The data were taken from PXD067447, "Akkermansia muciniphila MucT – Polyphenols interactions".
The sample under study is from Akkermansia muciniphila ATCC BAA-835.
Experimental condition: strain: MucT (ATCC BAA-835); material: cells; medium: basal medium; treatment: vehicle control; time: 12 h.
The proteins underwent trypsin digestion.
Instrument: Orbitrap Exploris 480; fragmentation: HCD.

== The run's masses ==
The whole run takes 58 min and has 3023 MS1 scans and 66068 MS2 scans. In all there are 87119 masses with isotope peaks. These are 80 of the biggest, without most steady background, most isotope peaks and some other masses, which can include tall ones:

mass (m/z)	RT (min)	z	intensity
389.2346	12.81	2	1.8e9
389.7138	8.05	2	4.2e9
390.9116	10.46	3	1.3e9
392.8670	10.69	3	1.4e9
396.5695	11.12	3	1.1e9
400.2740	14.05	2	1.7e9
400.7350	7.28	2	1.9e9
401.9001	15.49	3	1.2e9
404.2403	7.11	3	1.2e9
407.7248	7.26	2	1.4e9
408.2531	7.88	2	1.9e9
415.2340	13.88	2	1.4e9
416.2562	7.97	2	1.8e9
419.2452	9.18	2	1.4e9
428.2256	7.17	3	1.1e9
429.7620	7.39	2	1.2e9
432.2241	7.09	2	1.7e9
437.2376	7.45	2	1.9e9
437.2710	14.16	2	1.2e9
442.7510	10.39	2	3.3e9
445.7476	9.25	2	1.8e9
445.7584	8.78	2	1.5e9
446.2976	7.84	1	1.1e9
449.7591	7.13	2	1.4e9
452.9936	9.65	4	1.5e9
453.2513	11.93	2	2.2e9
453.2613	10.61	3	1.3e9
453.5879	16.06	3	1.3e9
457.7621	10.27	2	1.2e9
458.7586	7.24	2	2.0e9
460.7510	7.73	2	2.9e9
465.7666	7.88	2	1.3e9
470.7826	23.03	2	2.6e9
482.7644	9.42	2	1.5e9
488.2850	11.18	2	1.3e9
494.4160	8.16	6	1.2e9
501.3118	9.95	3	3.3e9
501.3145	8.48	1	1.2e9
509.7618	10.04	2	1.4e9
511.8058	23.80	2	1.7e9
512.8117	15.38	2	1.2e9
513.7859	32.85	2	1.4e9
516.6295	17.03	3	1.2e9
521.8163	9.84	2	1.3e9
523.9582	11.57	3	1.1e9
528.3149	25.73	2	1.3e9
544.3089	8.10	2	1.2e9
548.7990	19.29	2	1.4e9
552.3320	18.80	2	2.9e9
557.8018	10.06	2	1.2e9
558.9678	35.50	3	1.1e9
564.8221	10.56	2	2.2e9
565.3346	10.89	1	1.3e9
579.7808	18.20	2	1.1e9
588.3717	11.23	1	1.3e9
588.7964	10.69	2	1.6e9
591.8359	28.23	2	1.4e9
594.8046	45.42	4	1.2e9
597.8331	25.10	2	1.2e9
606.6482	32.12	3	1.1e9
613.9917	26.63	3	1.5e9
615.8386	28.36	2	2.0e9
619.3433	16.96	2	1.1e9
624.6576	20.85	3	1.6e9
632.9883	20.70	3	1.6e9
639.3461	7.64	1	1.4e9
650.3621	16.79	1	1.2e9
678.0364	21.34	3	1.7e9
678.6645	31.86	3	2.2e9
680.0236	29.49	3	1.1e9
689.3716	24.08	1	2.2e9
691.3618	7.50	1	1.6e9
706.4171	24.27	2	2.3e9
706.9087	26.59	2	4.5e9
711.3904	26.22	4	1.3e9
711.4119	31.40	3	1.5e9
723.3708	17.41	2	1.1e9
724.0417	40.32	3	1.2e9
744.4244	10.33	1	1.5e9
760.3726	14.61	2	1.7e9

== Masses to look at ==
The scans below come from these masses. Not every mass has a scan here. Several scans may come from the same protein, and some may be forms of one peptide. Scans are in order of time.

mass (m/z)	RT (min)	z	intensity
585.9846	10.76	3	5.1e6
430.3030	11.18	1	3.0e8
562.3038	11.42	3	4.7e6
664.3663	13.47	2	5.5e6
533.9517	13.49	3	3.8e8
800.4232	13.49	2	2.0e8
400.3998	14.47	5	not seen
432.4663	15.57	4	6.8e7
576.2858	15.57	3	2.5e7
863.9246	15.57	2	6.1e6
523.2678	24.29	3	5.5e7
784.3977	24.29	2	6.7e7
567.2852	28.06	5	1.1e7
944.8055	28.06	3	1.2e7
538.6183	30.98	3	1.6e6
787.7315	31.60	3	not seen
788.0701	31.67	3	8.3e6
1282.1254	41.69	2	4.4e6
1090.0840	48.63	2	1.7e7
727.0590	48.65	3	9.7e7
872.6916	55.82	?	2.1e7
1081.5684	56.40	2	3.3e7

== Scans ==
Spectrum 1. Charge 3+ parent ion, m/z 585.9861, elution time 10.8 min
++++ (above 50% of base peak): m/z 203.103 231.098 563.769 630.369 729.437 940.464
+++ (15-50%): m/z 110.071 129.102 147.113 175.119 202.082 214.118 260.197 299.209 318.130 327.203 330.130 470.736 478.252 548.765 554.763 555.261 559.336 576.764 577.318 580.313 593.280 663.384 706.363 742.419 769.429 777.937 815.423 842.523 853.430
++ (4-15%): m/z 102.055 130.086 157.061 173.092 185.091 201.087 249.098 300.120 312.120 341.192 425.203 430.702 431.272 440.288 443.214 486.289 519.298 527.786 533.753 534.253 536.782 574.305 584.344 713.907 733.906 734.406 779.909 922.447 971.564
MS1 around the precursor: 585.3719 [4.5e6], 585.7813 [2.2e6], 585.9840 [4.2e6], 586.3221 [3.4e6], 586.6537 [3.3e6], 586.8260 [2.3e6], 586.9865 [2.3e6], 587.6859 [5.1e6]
Best hit: SNAGTC(+71.04)INQRPIVRR (prob. 35%); else another sequence or form (prob. 65%)
Source protein: DNA-directed RNA polymerase subunit beta (rpoB, B2UQY2), if the peptide is right
Peaks accounted for:
* 175.12 = y1
* 202.08 = b2
* 580.31 = p-NH3³⁺
* 663.38 = y10²⁺
* 713.91 = y11²⁺
* 733.91 = y12-NH3²⁺
* 734.41 = y12-NH3²⁺ 13C
* 742.42 = y12²⁺
* 769.43 = y13-NH3²⁺
* 777.94 = y13²⁺

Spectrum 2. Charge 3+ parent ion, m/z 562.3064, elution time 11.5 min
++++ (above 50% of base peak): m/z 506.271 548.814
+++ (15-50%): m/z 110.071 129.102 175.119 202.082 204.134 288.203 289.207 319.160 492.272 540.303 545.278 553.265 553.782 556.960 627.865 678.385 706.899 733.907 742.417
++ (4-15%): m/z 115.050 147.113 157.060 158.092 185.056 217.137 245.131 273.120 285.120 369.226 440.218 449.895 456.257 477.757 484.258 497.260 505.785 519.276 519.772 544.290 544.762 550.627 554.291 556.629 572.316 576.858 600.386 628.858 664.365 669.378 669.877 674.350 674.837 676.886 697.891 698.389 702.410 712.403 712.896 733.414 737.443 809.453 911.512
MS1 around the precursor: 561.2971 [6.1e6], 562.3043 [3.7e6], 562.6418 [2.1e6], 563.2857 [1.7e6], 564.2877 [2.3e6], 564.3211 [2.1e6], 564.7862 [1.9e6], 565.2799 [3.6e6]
Best hit: SNAGTCINQRPIVRR (prob. 90%)
Source protein: DNA-directed RNA polymerase subunit beta (rpoB, B2UQY2)
Peaks accounted for:
* 158.09 = y1-NH3
* 175.12 = y1
* 185.06 = b2-NH3
* 202.08 = b2
* 273.12 = b3
* 556.63 = p-NH3³⁺
* 627.87 = y10²⁺
* 669.38 = y11-H2O²⁺
* 669.88 = y11-NH3²⁺
* 678.39 = y11²⁺
* 697.89 = y12-H2O²⁺
* 698.39 = y12-NH3²⁺
* 706.90 = y12²⁺
* 733.41 = y13-H2O²⁺
* 733.91 = y13-NH3²⁺
* 742.42 = y13²⁺

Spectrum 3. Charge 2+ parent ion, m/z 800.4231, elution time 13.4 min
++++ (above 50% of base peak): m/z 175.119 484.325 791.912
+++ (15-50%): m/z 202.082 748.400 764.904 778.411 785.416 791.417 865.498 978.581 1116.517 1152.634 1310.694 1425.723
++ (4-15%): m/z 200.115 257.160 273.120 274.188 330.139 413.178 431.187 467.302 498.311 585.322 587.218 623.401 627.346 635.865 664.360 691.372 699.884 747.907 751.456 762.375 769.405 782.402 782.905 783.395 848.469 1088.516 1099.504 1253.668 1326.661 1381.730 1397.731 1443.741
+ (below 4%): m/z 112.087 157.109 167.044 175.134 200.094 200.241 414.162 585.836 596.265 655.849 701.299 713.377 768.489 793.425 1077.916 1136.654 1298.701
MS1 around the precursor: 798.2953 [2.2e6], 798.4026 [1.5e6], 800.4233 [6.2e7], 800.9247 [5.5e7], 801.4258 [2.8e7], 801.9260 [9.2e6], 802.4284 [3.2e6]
Relative to scan 2, this peptide measures about 85.07 Da lighter. The peaks in common include scan 2's b2, b3 and y1. Shifted by that mass, divided by the ion's charge: scan 2's y10²⁺ to 585.32 (y9²⁺ here), y11²⁺ to 635.87 (y10²⁺ here), y12²⁺ to 664.36 (y11²⁺ here), y13²⁺ to 699.88 (y12²⁺ here).
Best hit: SNAGTC(+71.04)INQRPIVR (prob. 90%)
Source protein: DNA-directed RNA polymerase subunit beta (rpoB, B2UQY2)
Peaks accounted for:
* 112.09 = immonium R-NH3
* 157.11 = y1-H2O
* 175.12 = y1
* 202.08 = b2
* 257.16 = y2-NH3
* 273.12 = b3
* 274.19 = y2
* 330.14 = b4
* 413.18 = b5-H2O
* 414.16 = b5-NH3
* 431.19 = b5
* 467.30 = y4-NH3
* 484.33 = y4
* 498.31 = y8²⁺
* 585.32 = y9²⁺
* 587.22 = b6-H2O
* 623.40 = y5-NH3
* 627.35 = y10-NH3²⁺
* 635.87 = y10²⁺
* 655.85 = y11-NH3²⁺
* 664.36 = y11²⁺
* 691.37 = y12-NH3²⁺
* 699.88 = y12²⁺
* 701.30 = b7-NH3
* 713.38 = b13²⁺
* 747.91 = y13-H2O²⁺
* 748.40 = y13-NH3²⁺
* 751.46 = y6-NH3
* 768.49 = y6
* 791.42 = p-H2O²⁺
* 791.91 = p-NH3²⁺
* 865.50 = y7-NH3
* 978.58 = y8-NH3
* 1099.50 = b10-NH3
* 1116.52 = b10
* 1152.63 = y9-NH3
* 1253.67 = y10-NH3
* 1310.69 = y11-NH3
* 1326.66 = b12
* 1381.73 = y12-NH3
* 1397.73 = a13
* 1425.72 = b13

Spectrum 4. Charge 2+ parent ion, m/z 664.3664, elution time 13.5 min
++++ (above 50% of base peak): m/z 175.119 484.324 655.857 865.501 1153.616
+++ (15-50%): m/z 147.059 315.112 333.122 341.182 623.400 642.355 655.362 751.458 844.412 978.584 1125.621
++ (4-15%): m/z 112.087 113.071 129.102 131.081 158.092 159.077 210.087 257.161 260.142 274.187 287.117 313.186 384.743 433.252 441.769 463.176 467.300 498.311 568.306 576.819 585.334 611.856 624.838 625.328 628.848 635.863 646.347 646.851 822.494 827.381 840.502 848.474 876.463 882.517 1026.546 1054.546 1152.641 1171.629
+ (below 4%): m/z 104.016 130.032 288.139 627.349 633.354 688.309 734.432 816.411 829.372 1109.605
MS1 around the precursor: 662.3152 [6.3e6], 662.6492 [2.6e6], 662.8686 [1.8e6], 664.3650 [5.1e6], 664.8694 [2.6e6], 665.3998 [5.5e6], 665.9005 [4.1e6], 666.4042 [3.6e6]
Against scan 3, this peptide measures about 272.11 Da lighter. The two peak together, so the shorter may have broken off the longer in the ion source. Shared peaks include that scan's y1, y2, y4 and y8²⁺. Shifted by that mass: that scan's b10 to 844.41 (b8 here), b12 to 1054.55 (b10 here), b13 to 1153.62 (b11 here).
Best hit: AGTCINQRPIVR (prob. 99%)
Source protein: DNA-directed RNA polymerase subunit beta (rpoB, B2UQY2)
Peaks accounted for:
* 112.09 = immonium R-NH3
* 131.08 = int GT-CO
* 158.09 = y1-NH3
* 159.08 = int GT
* 175.12 = y1
* 257.16 = y2-NH3
* 274.19 = y2
* 315.11 = b4-H2O
* 333.12 = b4
* 384.74 = y6²⁺
* 433.25 = y7-NH3²⁺
* 441.77 = y7²⁺
* 467.30 = y4-NH3
* 484.32 = y4
* 498.31 = y8²⁺
* 568.31 = b11-H2O²⁺
* 623.40 = y5-NH3
* 628.85 = y11²⁺
* 655.36 = p-H2O²⁺
* 655.86 = p-NH3²⁺
* 688.31 = b7
* 751.46 = y6-NH3
* 816.41 = a8
* 827.38 = b8-NH3
* 844.41 = b8
* 865.50 = y7-NH3
* 978.58 = y8-NH3
* 1026.55 = a10
* 1054.55 = b10
* 1125.62 = a11
* 1153.62 = b11

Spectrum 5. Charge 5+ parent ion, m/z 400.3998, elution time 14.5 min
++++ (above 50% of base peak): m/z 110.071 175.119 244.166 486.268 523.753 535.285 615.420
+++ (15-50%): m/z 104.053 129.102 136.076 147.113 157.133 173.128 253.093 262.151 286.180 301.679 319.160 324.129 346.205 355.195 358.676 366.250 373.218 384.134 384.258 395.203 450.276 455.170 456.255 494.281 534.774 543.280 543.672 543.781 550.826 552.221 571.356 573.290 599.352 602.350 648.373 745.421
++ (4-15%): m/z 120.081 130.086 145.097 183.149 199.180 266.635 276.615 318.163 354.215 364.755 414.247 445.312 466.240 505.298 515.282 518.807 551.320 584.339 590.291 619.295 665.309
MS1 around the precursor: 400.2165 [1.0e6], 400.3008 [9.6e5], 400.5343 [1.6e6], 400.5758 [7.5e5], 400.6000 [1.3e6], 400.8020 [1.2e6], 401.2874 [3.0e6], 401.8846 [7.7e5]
Best hit: DRAGFEVRDVHPSHYGR (prob. 99%)
Source protein: DNA-directed RNA polymerase subunit beta (rpoB, B2UQY2)
Peaks accounted for:
* 110.07 = immonium H
* 120.08 = immonium F
* 136.08 = immonium Y
* 175.12 = y1
* 266.64 = y4²⁺
* 318.16 = y8³⁺
* 358.68 = y6²⁺
* 395.20 = y3
* 466.24 = b8²⁺
* 523.75 = b9²⁺
* 573.29 = b10²⁺
* 619.30 = y5

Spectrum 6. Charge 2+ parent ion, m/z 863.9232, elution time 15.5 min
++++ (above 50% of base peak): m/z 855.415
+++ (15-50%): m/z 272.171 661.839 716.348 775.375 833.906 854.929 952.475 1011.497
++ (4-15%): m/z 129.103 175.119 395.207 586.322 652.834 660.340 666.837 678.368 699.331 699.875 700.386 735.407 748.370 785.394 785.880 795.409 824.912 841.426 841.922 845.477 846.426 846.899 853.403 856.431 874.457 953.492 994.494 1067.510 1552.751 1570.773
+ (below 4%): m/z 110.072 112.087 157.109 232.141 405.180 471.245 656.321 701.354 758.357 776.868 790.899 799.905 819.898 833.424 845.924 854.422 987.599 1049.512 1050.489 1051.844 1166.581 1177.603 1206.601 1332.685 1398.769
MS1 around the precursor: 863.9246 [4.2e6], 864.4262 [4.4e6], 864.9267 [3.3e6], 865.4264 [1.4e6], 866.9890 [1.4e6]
Best hit: AGFEVRDVHPSHYGR (prob. 99%)
Source protein: DNA-directed RNA polymerase subunit beta (rpoB, B2UQY2)
Peaks accounted for:
* 110.07 = immonium H
* 112.09 = immonium R-NH3
* 157.11 = y1-H2O
* 175.12 = y1
* 232.14 = y2
* 395.21 = y3
* 405.18 = b4
* 652.83 = y11-H2O²⁺
* 660.34 = b6
* 661.84 = y11²⁺
* 666.84 = b12²⁺
* 699.33 = y6-NH3
* 716.35 = y6
* 748.37 = b13²⁺
* 758.36 = b7-NH3
* 775.38 = b7
* 776.87 = b14²⁺
* 790.90 = y13-H2O²⁺
* 799.91 = y13²⁺
* 819.90 = y14-NH3²⁺
* 853.40 = y7
* 854.93 = p-H2O²⁺
* 855.42 = p-NH3²⁺
* 856.43 = b8-H2O
* 874.46 = b8
* 952.48 = y8
* 1011.50 = b9
* 1050.49 = y9-NH3
* 1067.51 = y9
* 1552.75 = b14

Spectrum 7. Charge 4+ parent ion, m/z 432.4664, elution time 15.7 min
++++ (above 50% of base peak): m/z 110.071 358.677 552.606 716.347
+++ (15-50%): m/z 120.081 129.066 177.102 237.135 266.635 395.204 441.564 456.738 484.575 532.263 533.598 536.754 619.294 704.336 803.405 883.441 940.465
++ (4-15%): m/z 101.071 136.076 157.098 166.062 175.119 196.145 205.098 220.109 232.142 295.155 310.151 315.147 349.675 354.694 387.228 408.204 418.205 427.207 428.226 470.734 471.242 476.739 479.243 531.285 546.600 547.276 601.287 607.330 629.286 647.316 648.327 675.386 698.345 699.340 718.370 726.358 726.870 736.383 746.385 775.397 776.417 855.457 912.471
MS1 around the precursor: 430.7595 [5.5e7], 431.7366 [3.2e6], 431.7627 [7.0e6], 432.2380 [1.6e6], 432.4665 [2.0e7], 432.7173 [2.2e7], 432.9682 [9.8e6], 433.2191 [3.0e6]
The same neutral mass as scan 6, at another charge and at about the same time. Shared peaks include scan 6's y1, y2, y3 and y6.
Best hit: AGFEVRDVHPSHYGR (prob. 99%)
Source protein: DNA-directed RNA polymerase subunit beta (rpoB, B2UQY2)
Peaks accounted for:
* 101.07 = a2
* 110.07 = immonium H
* 120.08 = immonium F
* 129.07 = b2
* 136.08 = immonium Y
* 175.12 = y1
* 177.10 = int GF-CO
* 205.10 = int GF
* 232.14 = y2
* 237.14 = int VH
* 266.64 = y4²⁺
* 310.15 = y5²⁺
* 349.68 = y6-H2O²⁺
* 358.68 = y6²⁺
* 395.20 = y3
* 418.21 = y7-H2O²⁺
* 427.21 = y7²⁺
* 441.56 = y11³⁺
* 476.74 = y8²⁺
* 484.58 = y12³⁺
* 532.26 = y4
* 533.60 = y13³⁺
* 552.61 = y14³⁺
* 601.29 = y5-H2O
* 619.29 = y5
* 716.35 = y6
* 726.36 = y12²⁺

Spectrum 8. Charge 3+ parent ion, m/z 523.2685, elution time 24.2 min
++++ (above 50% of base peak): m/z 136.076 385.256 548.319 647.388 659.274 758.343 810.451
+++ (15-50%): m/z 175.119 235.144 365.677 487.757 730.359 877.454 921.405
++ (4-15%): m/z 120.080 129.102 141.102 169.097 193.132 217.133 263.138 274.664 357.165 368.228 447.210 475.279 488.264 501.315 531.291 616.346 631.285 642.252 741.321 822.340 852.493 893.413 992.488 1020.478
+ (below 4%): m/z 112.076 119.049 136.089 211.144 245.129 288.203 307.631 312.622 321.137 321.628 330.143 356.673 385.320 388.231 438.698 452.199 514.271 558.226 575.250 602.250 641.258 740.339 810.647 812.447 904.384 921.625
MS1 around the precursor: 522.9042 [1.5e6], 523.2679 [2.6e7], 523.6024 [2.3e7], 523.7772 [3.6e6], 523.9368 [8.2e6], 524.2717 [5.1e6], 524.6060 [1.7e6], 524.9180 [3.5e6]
Best hit: TDRDNGVYVYPLR (prob. 99%)
Source protein: DNA-directed RNA polymerase subunit beta (rpoB, B2UQY2)
Peaks accounted for:
* 136.08 = immonium Y
* 175.12 = y1
* 193.13 = y3²⁺
* 211.14 = int PL
* 235.14 = int VY-CO
* 263.14 = int VY
* 274.66 = y4²⁺
* 288.20 = y2
* 321.14 = b6-H2O²⁺
* 321.63 = b6-NH3²⁺
* 330.14 = b6²⁺
* 368.23 = y3-NH3
* 385.26 = y3
* 452.20 = b8-H2O²⁺
* 531.29 = y4-NH3
* 548.32 = y4
* 602.25 = b5
* 641.26 = b6-H2O
* 642.25 = b6-NH3
* 647.39 = y5
* 659.27 = b6
* 740.34 = b7-H2O
* 741.32 = b7-NH3
* 758.34 = b7
* 810.45 = y6
* 893.41 = a8
* 904.38 = b8-NH3
* 921.41 = b8
* 1020.48 = b9

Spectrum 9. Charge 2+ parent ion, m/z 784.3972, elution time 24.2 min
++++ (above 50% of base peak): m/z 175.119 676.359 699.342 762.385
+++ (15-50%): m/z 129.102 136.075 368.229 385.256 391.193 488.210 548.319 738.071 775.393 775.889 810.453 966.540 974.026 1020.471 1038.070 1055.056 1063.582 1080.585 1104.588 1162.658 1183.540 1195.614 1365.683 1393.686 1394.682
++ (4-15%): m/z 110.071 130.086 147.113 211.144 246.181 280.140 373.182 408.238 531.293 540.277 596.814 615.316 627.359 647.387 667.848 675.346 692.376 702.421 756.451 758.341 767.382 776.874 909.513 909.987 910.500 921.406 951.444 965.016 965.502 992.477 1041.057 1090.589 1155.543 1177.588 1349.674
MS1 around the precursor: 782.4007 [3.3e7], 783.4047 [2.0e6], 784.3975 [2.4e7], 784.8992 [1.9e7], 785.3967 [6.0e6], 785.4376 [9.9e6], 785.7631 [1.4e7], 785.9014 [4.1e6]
The same neutral mass as scan 8, at another charge and at about the same time. Shared peaks include scan 8's b7, b8, b9, y1, y3, y4, y5 and y6.
Best hit: TDRDNGVYVYPLR (prob. 99%)
Source protein: DNA-directed RNA polymerase subunit beta (rpoB, B2UQY2)
Peaks accounted for:
* 136.08 = immonium Y
* 175.12 = y1
* 211.14 = int PL
* 368.23 = y3-NH3
* 373.18 = b3
* 385.26 = y3
* 488.21 = b4
* 531.29 = y4-NH3
* 548.32 = y4
* 647.39 = y5
* 667.85 = y11-NH3²⁺
* 676.36 = y11²⁺
* 758.34 = b7
* 775.39 = p-H2O²⁺
* 775.89 = p-NH3²⁺
* 810.45 = y6
* 909.51 = y7
* 921.41 = b8
* 966.54 = y8
* 992.48 = a9
* 1020.47 = b9
* 1080.59 = y9
* 1155.54 = a10
* 1177.59 = y10-H2O
* 1183.54 = b10
* 1195.61 = y10
* 1365.68 = a12
* 1393.69 = b12
* 1394.68 = b12 13C

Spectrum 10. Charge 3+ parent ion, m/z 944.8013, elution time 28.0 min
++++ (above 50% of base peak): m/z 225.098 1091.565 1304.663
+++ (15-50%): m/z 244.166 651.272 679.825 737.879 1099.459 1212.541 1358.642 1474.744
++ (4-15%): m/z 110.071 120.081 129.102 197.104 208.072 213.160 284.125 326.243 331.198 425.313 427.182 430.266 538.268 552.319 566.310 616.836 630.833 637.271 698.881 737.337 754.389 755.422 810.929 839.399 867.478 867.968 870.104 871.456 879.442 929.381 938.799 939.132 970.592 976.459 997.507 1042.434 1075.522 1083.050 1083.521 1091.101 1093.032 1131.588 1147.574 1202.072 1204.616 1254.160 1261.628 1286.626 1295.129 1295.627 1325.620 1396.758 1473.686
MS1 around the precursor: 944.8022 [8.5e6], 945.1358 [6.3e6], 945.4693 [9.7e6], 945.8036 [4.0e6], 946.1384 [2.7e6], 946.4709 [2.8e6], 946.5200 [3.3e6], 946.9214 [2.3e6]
Best hit: VTAREKGEFIEVDPADVHYMDVSPK (prob. 90%)
Source protein: DNA-directed RNA polymerase subunit beta (rpoB, B2UQY2)
Peaks accounted for:
* 110.07 = immonium H
* 120.08 = immonium F
* 129.10 = y1-H2O
* 244.17 = y2
* 284.13 = int DPA
* 331.20 = y3
* 430.27 = y4
* 538.27 = y9²⁺
* 566.31 = b10²⁺
* 630.83 = b11²⁺
* 679.83 = y12²⁺
* 737.34 = y13²⁺
* 737.88 = b13²⁺
* 839.40 = y7
* 871.46 = b8
* 879.44 = b16²⁺
* 938.80 = p-H2O³⁺
* 939.13 = p-NH3³⁺
* 976.46 = y8
* 997.51 = b18²⁺
* 1075.52 = y9
* 1202.07 = b21²⁺
* 1286.63 = b23-NH3²⁺
* 1295.13 = b23²⁺
* 1295.63 = b23²⁺ 13C
* 1358.64 = y12
* 1473.69 = y13
* 1474.74 = b13

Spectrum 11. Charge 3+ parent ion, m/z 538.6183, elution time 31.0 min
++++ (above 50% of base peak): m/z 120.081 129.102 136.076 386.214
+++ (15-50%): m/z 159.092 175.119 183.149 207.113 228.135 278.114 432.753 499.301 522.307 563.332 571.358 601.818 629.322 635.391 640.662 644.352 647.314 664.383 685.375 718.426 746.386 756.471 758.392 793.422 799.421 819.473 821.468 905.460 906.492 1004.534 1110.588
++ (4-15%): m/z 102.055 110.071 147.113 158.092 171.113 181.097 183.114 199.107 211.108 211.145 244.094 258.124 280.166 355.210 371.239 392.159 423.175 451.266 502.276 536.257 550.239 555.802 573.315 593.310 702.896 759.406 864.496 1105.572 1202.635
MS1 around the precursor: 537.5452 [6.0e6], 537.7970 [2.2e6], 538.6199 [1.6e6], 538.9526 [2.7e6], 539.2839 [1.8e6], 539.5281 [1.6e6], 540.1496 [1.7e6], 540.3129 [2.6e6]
Best hit: INEFGFIETPYRK (prob. 99%)
Source protein: DNA-directed RNA polymerase subunit beta (rpoB, B2UQY2)
Peaks accounted for:
* 102.06 = immonium E
* 120.08 = immonium F
* 129.10 = y1-H2O
* 136.08 = immonium Y
* 147.11 = y1
* 211.11 = b2-NH3
* 228.14 = b2
* 555.80 = y9²⁺
* 563.33 = y4
* 664.38 = y5
* 793.42 = y6
* 906.49 = y7
* 1110.59 = y9
Probable second peptide in the scan: GGINAPTVFNAAFHAK (3+), giving y3 355.21, y4 502.28, y5 573.32, y6 644.35, y7 758.39, y8 905.46, y9 1004.53, y11 1202.64

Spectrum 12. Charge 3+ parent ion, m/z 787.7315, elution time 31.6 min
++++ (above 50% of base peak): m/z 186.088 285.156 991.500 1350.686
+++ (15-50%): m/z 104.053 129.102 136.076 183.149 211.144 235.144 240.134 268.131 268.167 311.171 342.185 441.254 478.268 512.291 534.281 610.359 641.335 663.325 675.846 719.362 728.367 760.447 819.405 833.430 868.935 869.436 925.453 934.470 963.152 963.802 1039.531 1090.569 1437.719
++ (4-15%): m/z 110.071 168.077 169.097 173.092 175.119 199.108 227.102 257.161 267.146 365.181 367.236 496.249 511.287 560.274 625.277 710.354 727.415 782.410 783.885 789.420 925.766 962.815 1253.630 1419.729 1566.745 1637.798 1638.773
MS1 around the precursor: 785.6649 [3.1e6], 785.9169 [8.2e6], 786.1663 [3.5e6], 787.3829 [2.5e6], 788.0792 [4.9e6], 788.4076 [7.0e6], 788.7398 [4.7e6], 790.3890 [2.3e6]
Best hit: (-17.03)-QGVPLM(+15.99)VAESPYVGTGIEGKCAR (prob. 90%)
Source protein: DNA-directed RNA polymerase subunit beta (rpoB, B2UQY2)
Peaks accounted for:
* 104.05 = immonium M
* 136.08 = immonium Y
* 175.12 = y1
* 183.15 = int PL-CO
* 211.14 = int PL
* 240.13 = a3
* 268.13 = b3
* 365.18 = b4
* 367.24 = int GVPL
* 478.27 = b5
* 496.25 = y10²⁺
* 534.28 = y5
* 663.33 = y6
* 675.85 = y13²⁺
* 710.35 = y14-H2O²⁺
* 719.36 = y14²⁺
* 783.89 = y15²⁺
* 819.41 = y16²⁺
* 833.43 = y8
* 868.94 = y17²⁺
* 869.44 = y17²⁺ 13C
* 934.47 = y9
* 991.50 = y10
* 1090.57 = y11
* 1253.63 = y12
* 1350.69 = y13
* 1437.72 = y14
* 1637.80 = y16

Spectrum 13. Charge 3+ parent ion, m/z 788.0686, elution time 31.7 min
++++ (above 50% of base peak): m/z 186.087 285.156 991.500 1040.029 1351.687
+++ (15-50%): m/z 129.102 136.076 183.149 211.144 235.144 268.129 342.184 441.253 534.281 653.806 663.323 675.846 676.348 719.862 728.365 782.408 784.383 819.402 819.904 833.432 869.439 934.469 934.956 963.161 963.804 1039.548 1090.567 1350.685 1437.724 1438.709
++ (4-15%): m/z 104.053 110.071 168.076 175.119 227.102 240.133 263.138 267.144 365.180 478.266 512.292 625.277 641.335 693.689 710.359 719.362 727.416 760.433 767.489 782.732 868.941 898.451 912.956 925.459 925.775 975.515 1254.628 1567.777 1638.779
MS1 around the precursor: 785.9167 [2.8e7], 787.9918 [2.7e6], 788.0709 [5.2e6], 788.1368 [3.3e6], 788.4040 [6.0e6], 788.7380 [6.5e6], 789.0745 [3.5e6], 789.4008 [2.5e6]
Relative to scan 12, this peptide measures about 1.01 Da heavier. Shared peaks include scan 12's y10, y11, y13, y13²⁺, y14, y14²⁺, y16²⁺ and y17²⁺.
Best hit: QGVPLMVAESPYVGTGIEGKCAR (prob. 99%)
Source protein: DNA-directed RNA polymerase subunit beta (rpoB, B2UQY2)
Peaks accounted for:
* 104.05 = immonium M
* 136.08 = immonium Y
* 168.08 = b2-H2O
* 175.12 = y1
* 183.15 = int PL-CO
* 186.09 = b2
* 211.14 = int PL
* 235.14 = int YV-CO
* 263.14 = int YV
* 267.14 = b3-H2O
* 268.13 = b3-NH3
* 285.16 = b3
* 342.18 = int PLM
* 365.18 = b4-NH3
* 441.25 = int VPLM
* 478.27 = b5-NH3
* 512.29 = int PLMVA
* 534.28 = y5
* 641.34 = int PLMVAE
* 663.32 = y6
* 675.85 = y13²⁺
* 676.35 = y13²⁺ 13C
* 710.36 = y14-H2O²⁺
* 719.36 = y14²⁺
* 719.86 = y14²⁺ 13C
* 819.40 = y16²⁺
* 819.90 = y16²⁺ 13C
* 833.43 = y8
* 868.94 = y17²⁺
* 869.44 = y17²⁺ 13C
* 925.46 = y18-H2O²⁺
* 991.50 = y10
* 1090.57 = y11
* 1254.63 = b12-H2O
* 1350.69 = y13
* 1351.69 = y13 13C
* 1437.72 = y14

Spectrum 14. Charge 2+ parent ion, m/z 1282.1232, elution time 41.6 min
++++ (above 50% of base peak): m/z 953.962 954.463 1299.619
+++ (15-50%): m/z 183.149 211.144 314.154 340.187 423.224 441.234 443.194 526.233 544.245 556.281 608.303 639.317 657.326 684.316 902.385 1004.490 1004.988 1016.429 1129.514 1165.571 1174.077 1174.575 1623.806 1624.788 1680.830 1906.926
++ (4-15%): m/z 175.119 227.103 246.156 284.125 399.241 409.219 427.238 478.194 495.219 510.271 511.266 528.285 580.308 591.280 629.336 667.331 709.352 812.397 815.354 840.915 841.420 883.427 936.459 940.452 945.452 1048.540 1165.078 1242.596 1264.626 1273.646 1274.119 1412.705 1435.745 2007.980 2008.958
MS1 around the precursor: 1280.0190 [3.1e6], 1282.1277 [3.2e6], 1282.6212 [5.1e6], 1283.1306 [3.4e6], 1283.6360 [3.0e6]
Best hit: ICPIETPEGPNIGLINSMC(+71.04)TYAR (prob. 90%)
Source protein: DNA-directed RNA polymerase subunit beta (rpoB, B2UQY2)
Peaks accounted for:
* 175.12 = y1
* 183.15 = int PI-CO
* 211.14 = int PI
* 227.10 = int PE
* 246.16 = y2
* 284.13 = int PEG
* 314.15 = b3
* 340.19 = int PIE
* 399.24 = a4
* 409.22 = y3
* 427.24 = b4
* 441.23 = int PIET
* 443.19 = int CPIE
* 495.22 = int PEGPN
* 510.27 = y4
* 528.29 = a5
* 556.28 = b5
* 608.30 = int PEGPNI
* 629.34 = a6
* 639.32 = b6-H2O
* 657.33 = b6
* 667.33 = int PIETPE
* 684.32 = y5
* 812.40 = y14²⁺
* 815.35 = y6
* 840.92 = y15²⁺
* 841.42 = y15²⁺ 13C
* 883.43 = b8
* 902.39 = y7
* 940.45 = b9
* 945.45 = y17-NH3²⁺
* 953.96 = y17²⁺
* 954.46 = y17²⁺ 13C
* 1004.49 = y18²⁺
* 1004.99 = y18²⁺ 13C
* 1016.43 = y8
* 1129.51 = y9
* 1165.08 = y21-H2O²⁺
* 1165.57 = y21-NH3²⁺
* 1174.08 = y21²⁺
* 1174.58 = y21²⁺ 13C
* 1242.60 = y10
* 1264.63 = b12
* 1299.62 = y11
* 1412.71 = y12
* 1623.81 = y14
* 1680.83 = y15
* 1906.93 = y17
* 2007.98 = y18

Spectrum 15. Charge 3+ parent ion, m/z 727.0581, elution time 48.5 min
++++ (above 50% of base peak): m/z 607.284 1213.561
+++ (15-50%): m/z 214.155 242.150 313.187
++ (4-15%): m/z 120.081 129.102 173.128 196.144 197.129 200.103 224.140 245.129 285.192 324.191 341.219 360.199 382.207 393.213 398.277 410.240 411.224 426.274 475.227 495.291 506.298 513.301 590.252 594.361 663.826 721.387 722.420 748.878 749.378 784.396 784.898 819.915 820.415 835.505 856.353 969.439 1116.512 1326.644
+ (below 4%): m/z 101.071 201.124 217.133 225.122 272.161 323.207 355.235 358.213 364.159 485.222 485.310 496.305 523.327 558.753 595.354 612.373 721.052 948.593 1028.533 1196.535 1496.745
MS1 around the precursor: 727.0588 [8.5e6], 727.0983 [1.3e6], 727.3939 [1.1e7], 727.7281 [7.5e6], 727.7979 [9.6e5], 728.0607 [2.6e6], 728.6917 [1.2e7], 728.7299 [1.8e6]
Best hit: QLVSIAAGLIPFLEHDDANR (prob. 99%)
Source protein: DNA-directed RNA polymerase subunit beta (rpoB, B2UQY2)
Peaks accounted for:
* 101.07 = a1
* 120.08 = immonium F
* 173.13 = int SI-CO
* 200.10 = int AAG
* 201.12 = int SI
* 214.16 = a2
* 217.13 = int PF-CO
* 224.14 = b2-H2O
* 225.12 = b2-NH3
* 242.15 = b2
* 245.13 = int PF
* 272.16 = int SIA
* 313.19 = int IAAG
* 323.21 = b3-H2O
* 324.19 = b3-NH3
* 341.22 = b3
* 355.24 = int AGLI
* 358.21 = int IPF
* 360.20 = y3
* 364.16 = y6²⁺
* 410.24 = b4-H2O
* 411.22 = b4-NH3
* 475.23 = y4
* 485.22 = y8²⁺
* 523.33 = b5-H2O
* 558.75 = y9²⁺
* 590.25 = y5
* 594.36 = b6-H2O
* 607.28 = y10²⁺
* 612.37 = b6
* 663.83 = y11²⁺
* 721.05 = p-H2O³⁺
* 721.39 = p-H2O³⁺ 13C
* 722.42 = b8-H2O
* 748.88 = y13²⁺
* 749.38 = y13²⁺ 13C
* 784.40 = y14²⁺
* 784.90 = y14²⁺ 13C
* 819.92 = y15²⁺
* 820.42 = y15²⁺ 13C
* 835.51 = b9-H2O
* 856.35 = y7
* 948.59 = b10-H2O
* 969.44 = y8
* 1116.51 = y9
* 1196.54 = y10-NH3
* 1213.56 = y10
* 1326.64 = y11
* 1496.75 = y13

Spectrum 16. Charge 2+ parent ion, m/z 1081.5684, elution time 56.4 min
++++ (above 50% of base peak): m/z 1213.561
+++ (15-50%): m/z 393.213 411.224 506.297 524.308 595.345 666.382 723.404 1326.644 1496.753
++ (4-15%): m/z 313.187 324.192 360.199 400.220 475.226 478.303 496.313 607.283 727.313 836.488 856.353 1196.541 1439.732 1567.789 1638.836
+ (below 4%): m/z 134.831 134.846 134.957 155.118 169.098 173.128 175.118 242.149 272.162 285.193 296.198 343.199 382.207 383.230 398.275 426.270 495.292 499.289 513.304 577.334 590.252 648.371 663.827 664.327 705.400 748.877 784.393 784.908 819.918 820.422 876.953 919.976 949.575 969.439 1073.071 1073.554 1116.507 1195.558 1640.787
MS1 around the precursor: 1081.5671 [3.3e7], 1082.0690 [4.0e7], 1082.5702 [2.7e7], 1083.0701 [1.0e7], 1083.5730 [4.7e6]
Compared with scan 15, the neutral mass is about 17.03 Da lighter. The peaks in common include that scan's y10, y10²⁺, y11, y11²⁺, y13, y13²⁺, y14²⁺ and y15²⁺. Moved by the same mass: that scan's b3 to 324.19, b6 to 595.35.
Best hit: (-17.03)-QLVSIAAGLIPFLEHDDANR (prob. 99%)
Source protein: DNA-directed RNA polymerase subunit beta (rpoB, B2UQY2)
Peaks accounted for:
* 175.12 = y1
* 242.15 = int AGL
* 272.16 = int SIA
* 296.20 = a3
* 313.19 = int IAAG
* 324.19 = b3
* 343.20 = int SIAA
* 360.20 = y3
* 383.23 = a4
* 393.21 = b4-H2O
* 411.22 = b4
* 475.23 = y4
* 496.31 = a5
* 506.30 = b5-H2O
* 524.31 = b5
* 577.33 = b6-H2O
* 590.25 = y5
* 595.35 = b6
* 607.28 = y10²⁺
* 648.37 = b7-H2O
* 663.83 = y11²⁺
* 664.33 = y11²⁺ 13C
* 666.38 = b7
* 705.40 = b8-H2O
* 723.40 = b8
* 727.31 = y6
* 748.88 = y13²⁺
* 784.39 = y14²⁺
* 819.92 = y15²⁺
* 820.42 = y15²⁺ 13C
* 836.49 = b9
* 856.35 = y7
* 919.98 = y17²⁺
* 949.58 = b10
* 969.44 = y8
* 1116.51 = y9
* 1195.56 = y10-H2O
* 1196.54 = y10-NH3
* 1213.56 = y10
* 1326.64 = y11
* 1439.73 = y12
* 1496.75 = y13
* 1567.79 = y14
* 1638.84 = y15

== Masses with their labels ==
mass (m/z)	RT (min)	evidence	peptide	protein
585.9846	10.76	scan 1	SNAGTC(+71.04)INQRPIVRR (only a guess)	rpoB, if the peptide is right
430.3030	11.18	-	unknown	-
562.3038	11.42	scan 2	SNAGTCINQRPIVRR	rpoB
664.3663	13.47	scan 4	AGTCINQRPIVR	rpoB
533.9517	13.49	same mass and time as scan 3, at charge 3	SNAGTC(+71.04)INQRPIVR	rpoB
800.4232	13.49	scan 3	SNAGTC(+71.04)INQRPIVR	rpoB
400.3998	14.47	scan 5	DRAGFEVRDVHPSHYGR	rpoB
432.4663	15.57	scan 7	AGFEVRDVHPSHYGR	rpoB
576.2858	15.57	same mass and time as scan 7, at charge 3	AGFEVRDVHPSHYGR	rpoB
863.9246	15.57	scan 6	AGFEVRDVHPSHYGR	rpoB
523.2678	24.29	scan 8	TDRDNGVYVYPLR	rpoB
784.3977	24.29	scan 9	TDRDNGVYVYPLR	rpoB
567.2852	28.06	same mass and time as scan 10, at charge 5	VTAREKGEFIEVDPADVHYMDVSPK	rpoB
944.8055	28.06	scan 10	VTAREKGEFIEVDPADVHYMDVSPK	rpoB
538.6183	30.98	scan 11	INEFGFIETPYRK	rpoB
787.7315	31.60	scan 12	(-17.03)-QGVPLM(+15.99)VAESPYVGTGIEGKCAR	rpoB
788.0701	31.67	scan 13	QGVPLMVAESPYVGTGIEGKCAR	rpoB
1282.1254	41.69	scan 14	ICPIETPEGPNIGLINSMC(+71.04)TYAR	rpoB
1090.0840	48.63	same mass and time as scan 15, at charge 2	QLVSIAAGLIPFLEHDDANR	rpoB
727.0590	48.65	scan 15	QLVSIAAGLIPFLEHDDANR	rpoB
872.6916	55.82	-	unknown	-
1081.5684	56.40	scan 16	(-17.03)-QLVSIAAGLIPFLEHDDANR	rpoB

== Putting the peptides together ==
- Scans 2, 3, 4, 5, 6, 7, 8, 9, 10, 11, 12, 13, 14, 15 and 16: 11 peptides of DNA-directed RNA polymerase subunit beta (rpoB, B2UQY2). These scans cover residues 475-527, 568-612, 622-644, 690-702 and 707-721 of its 1312 residues. Scan 1 may belong here too.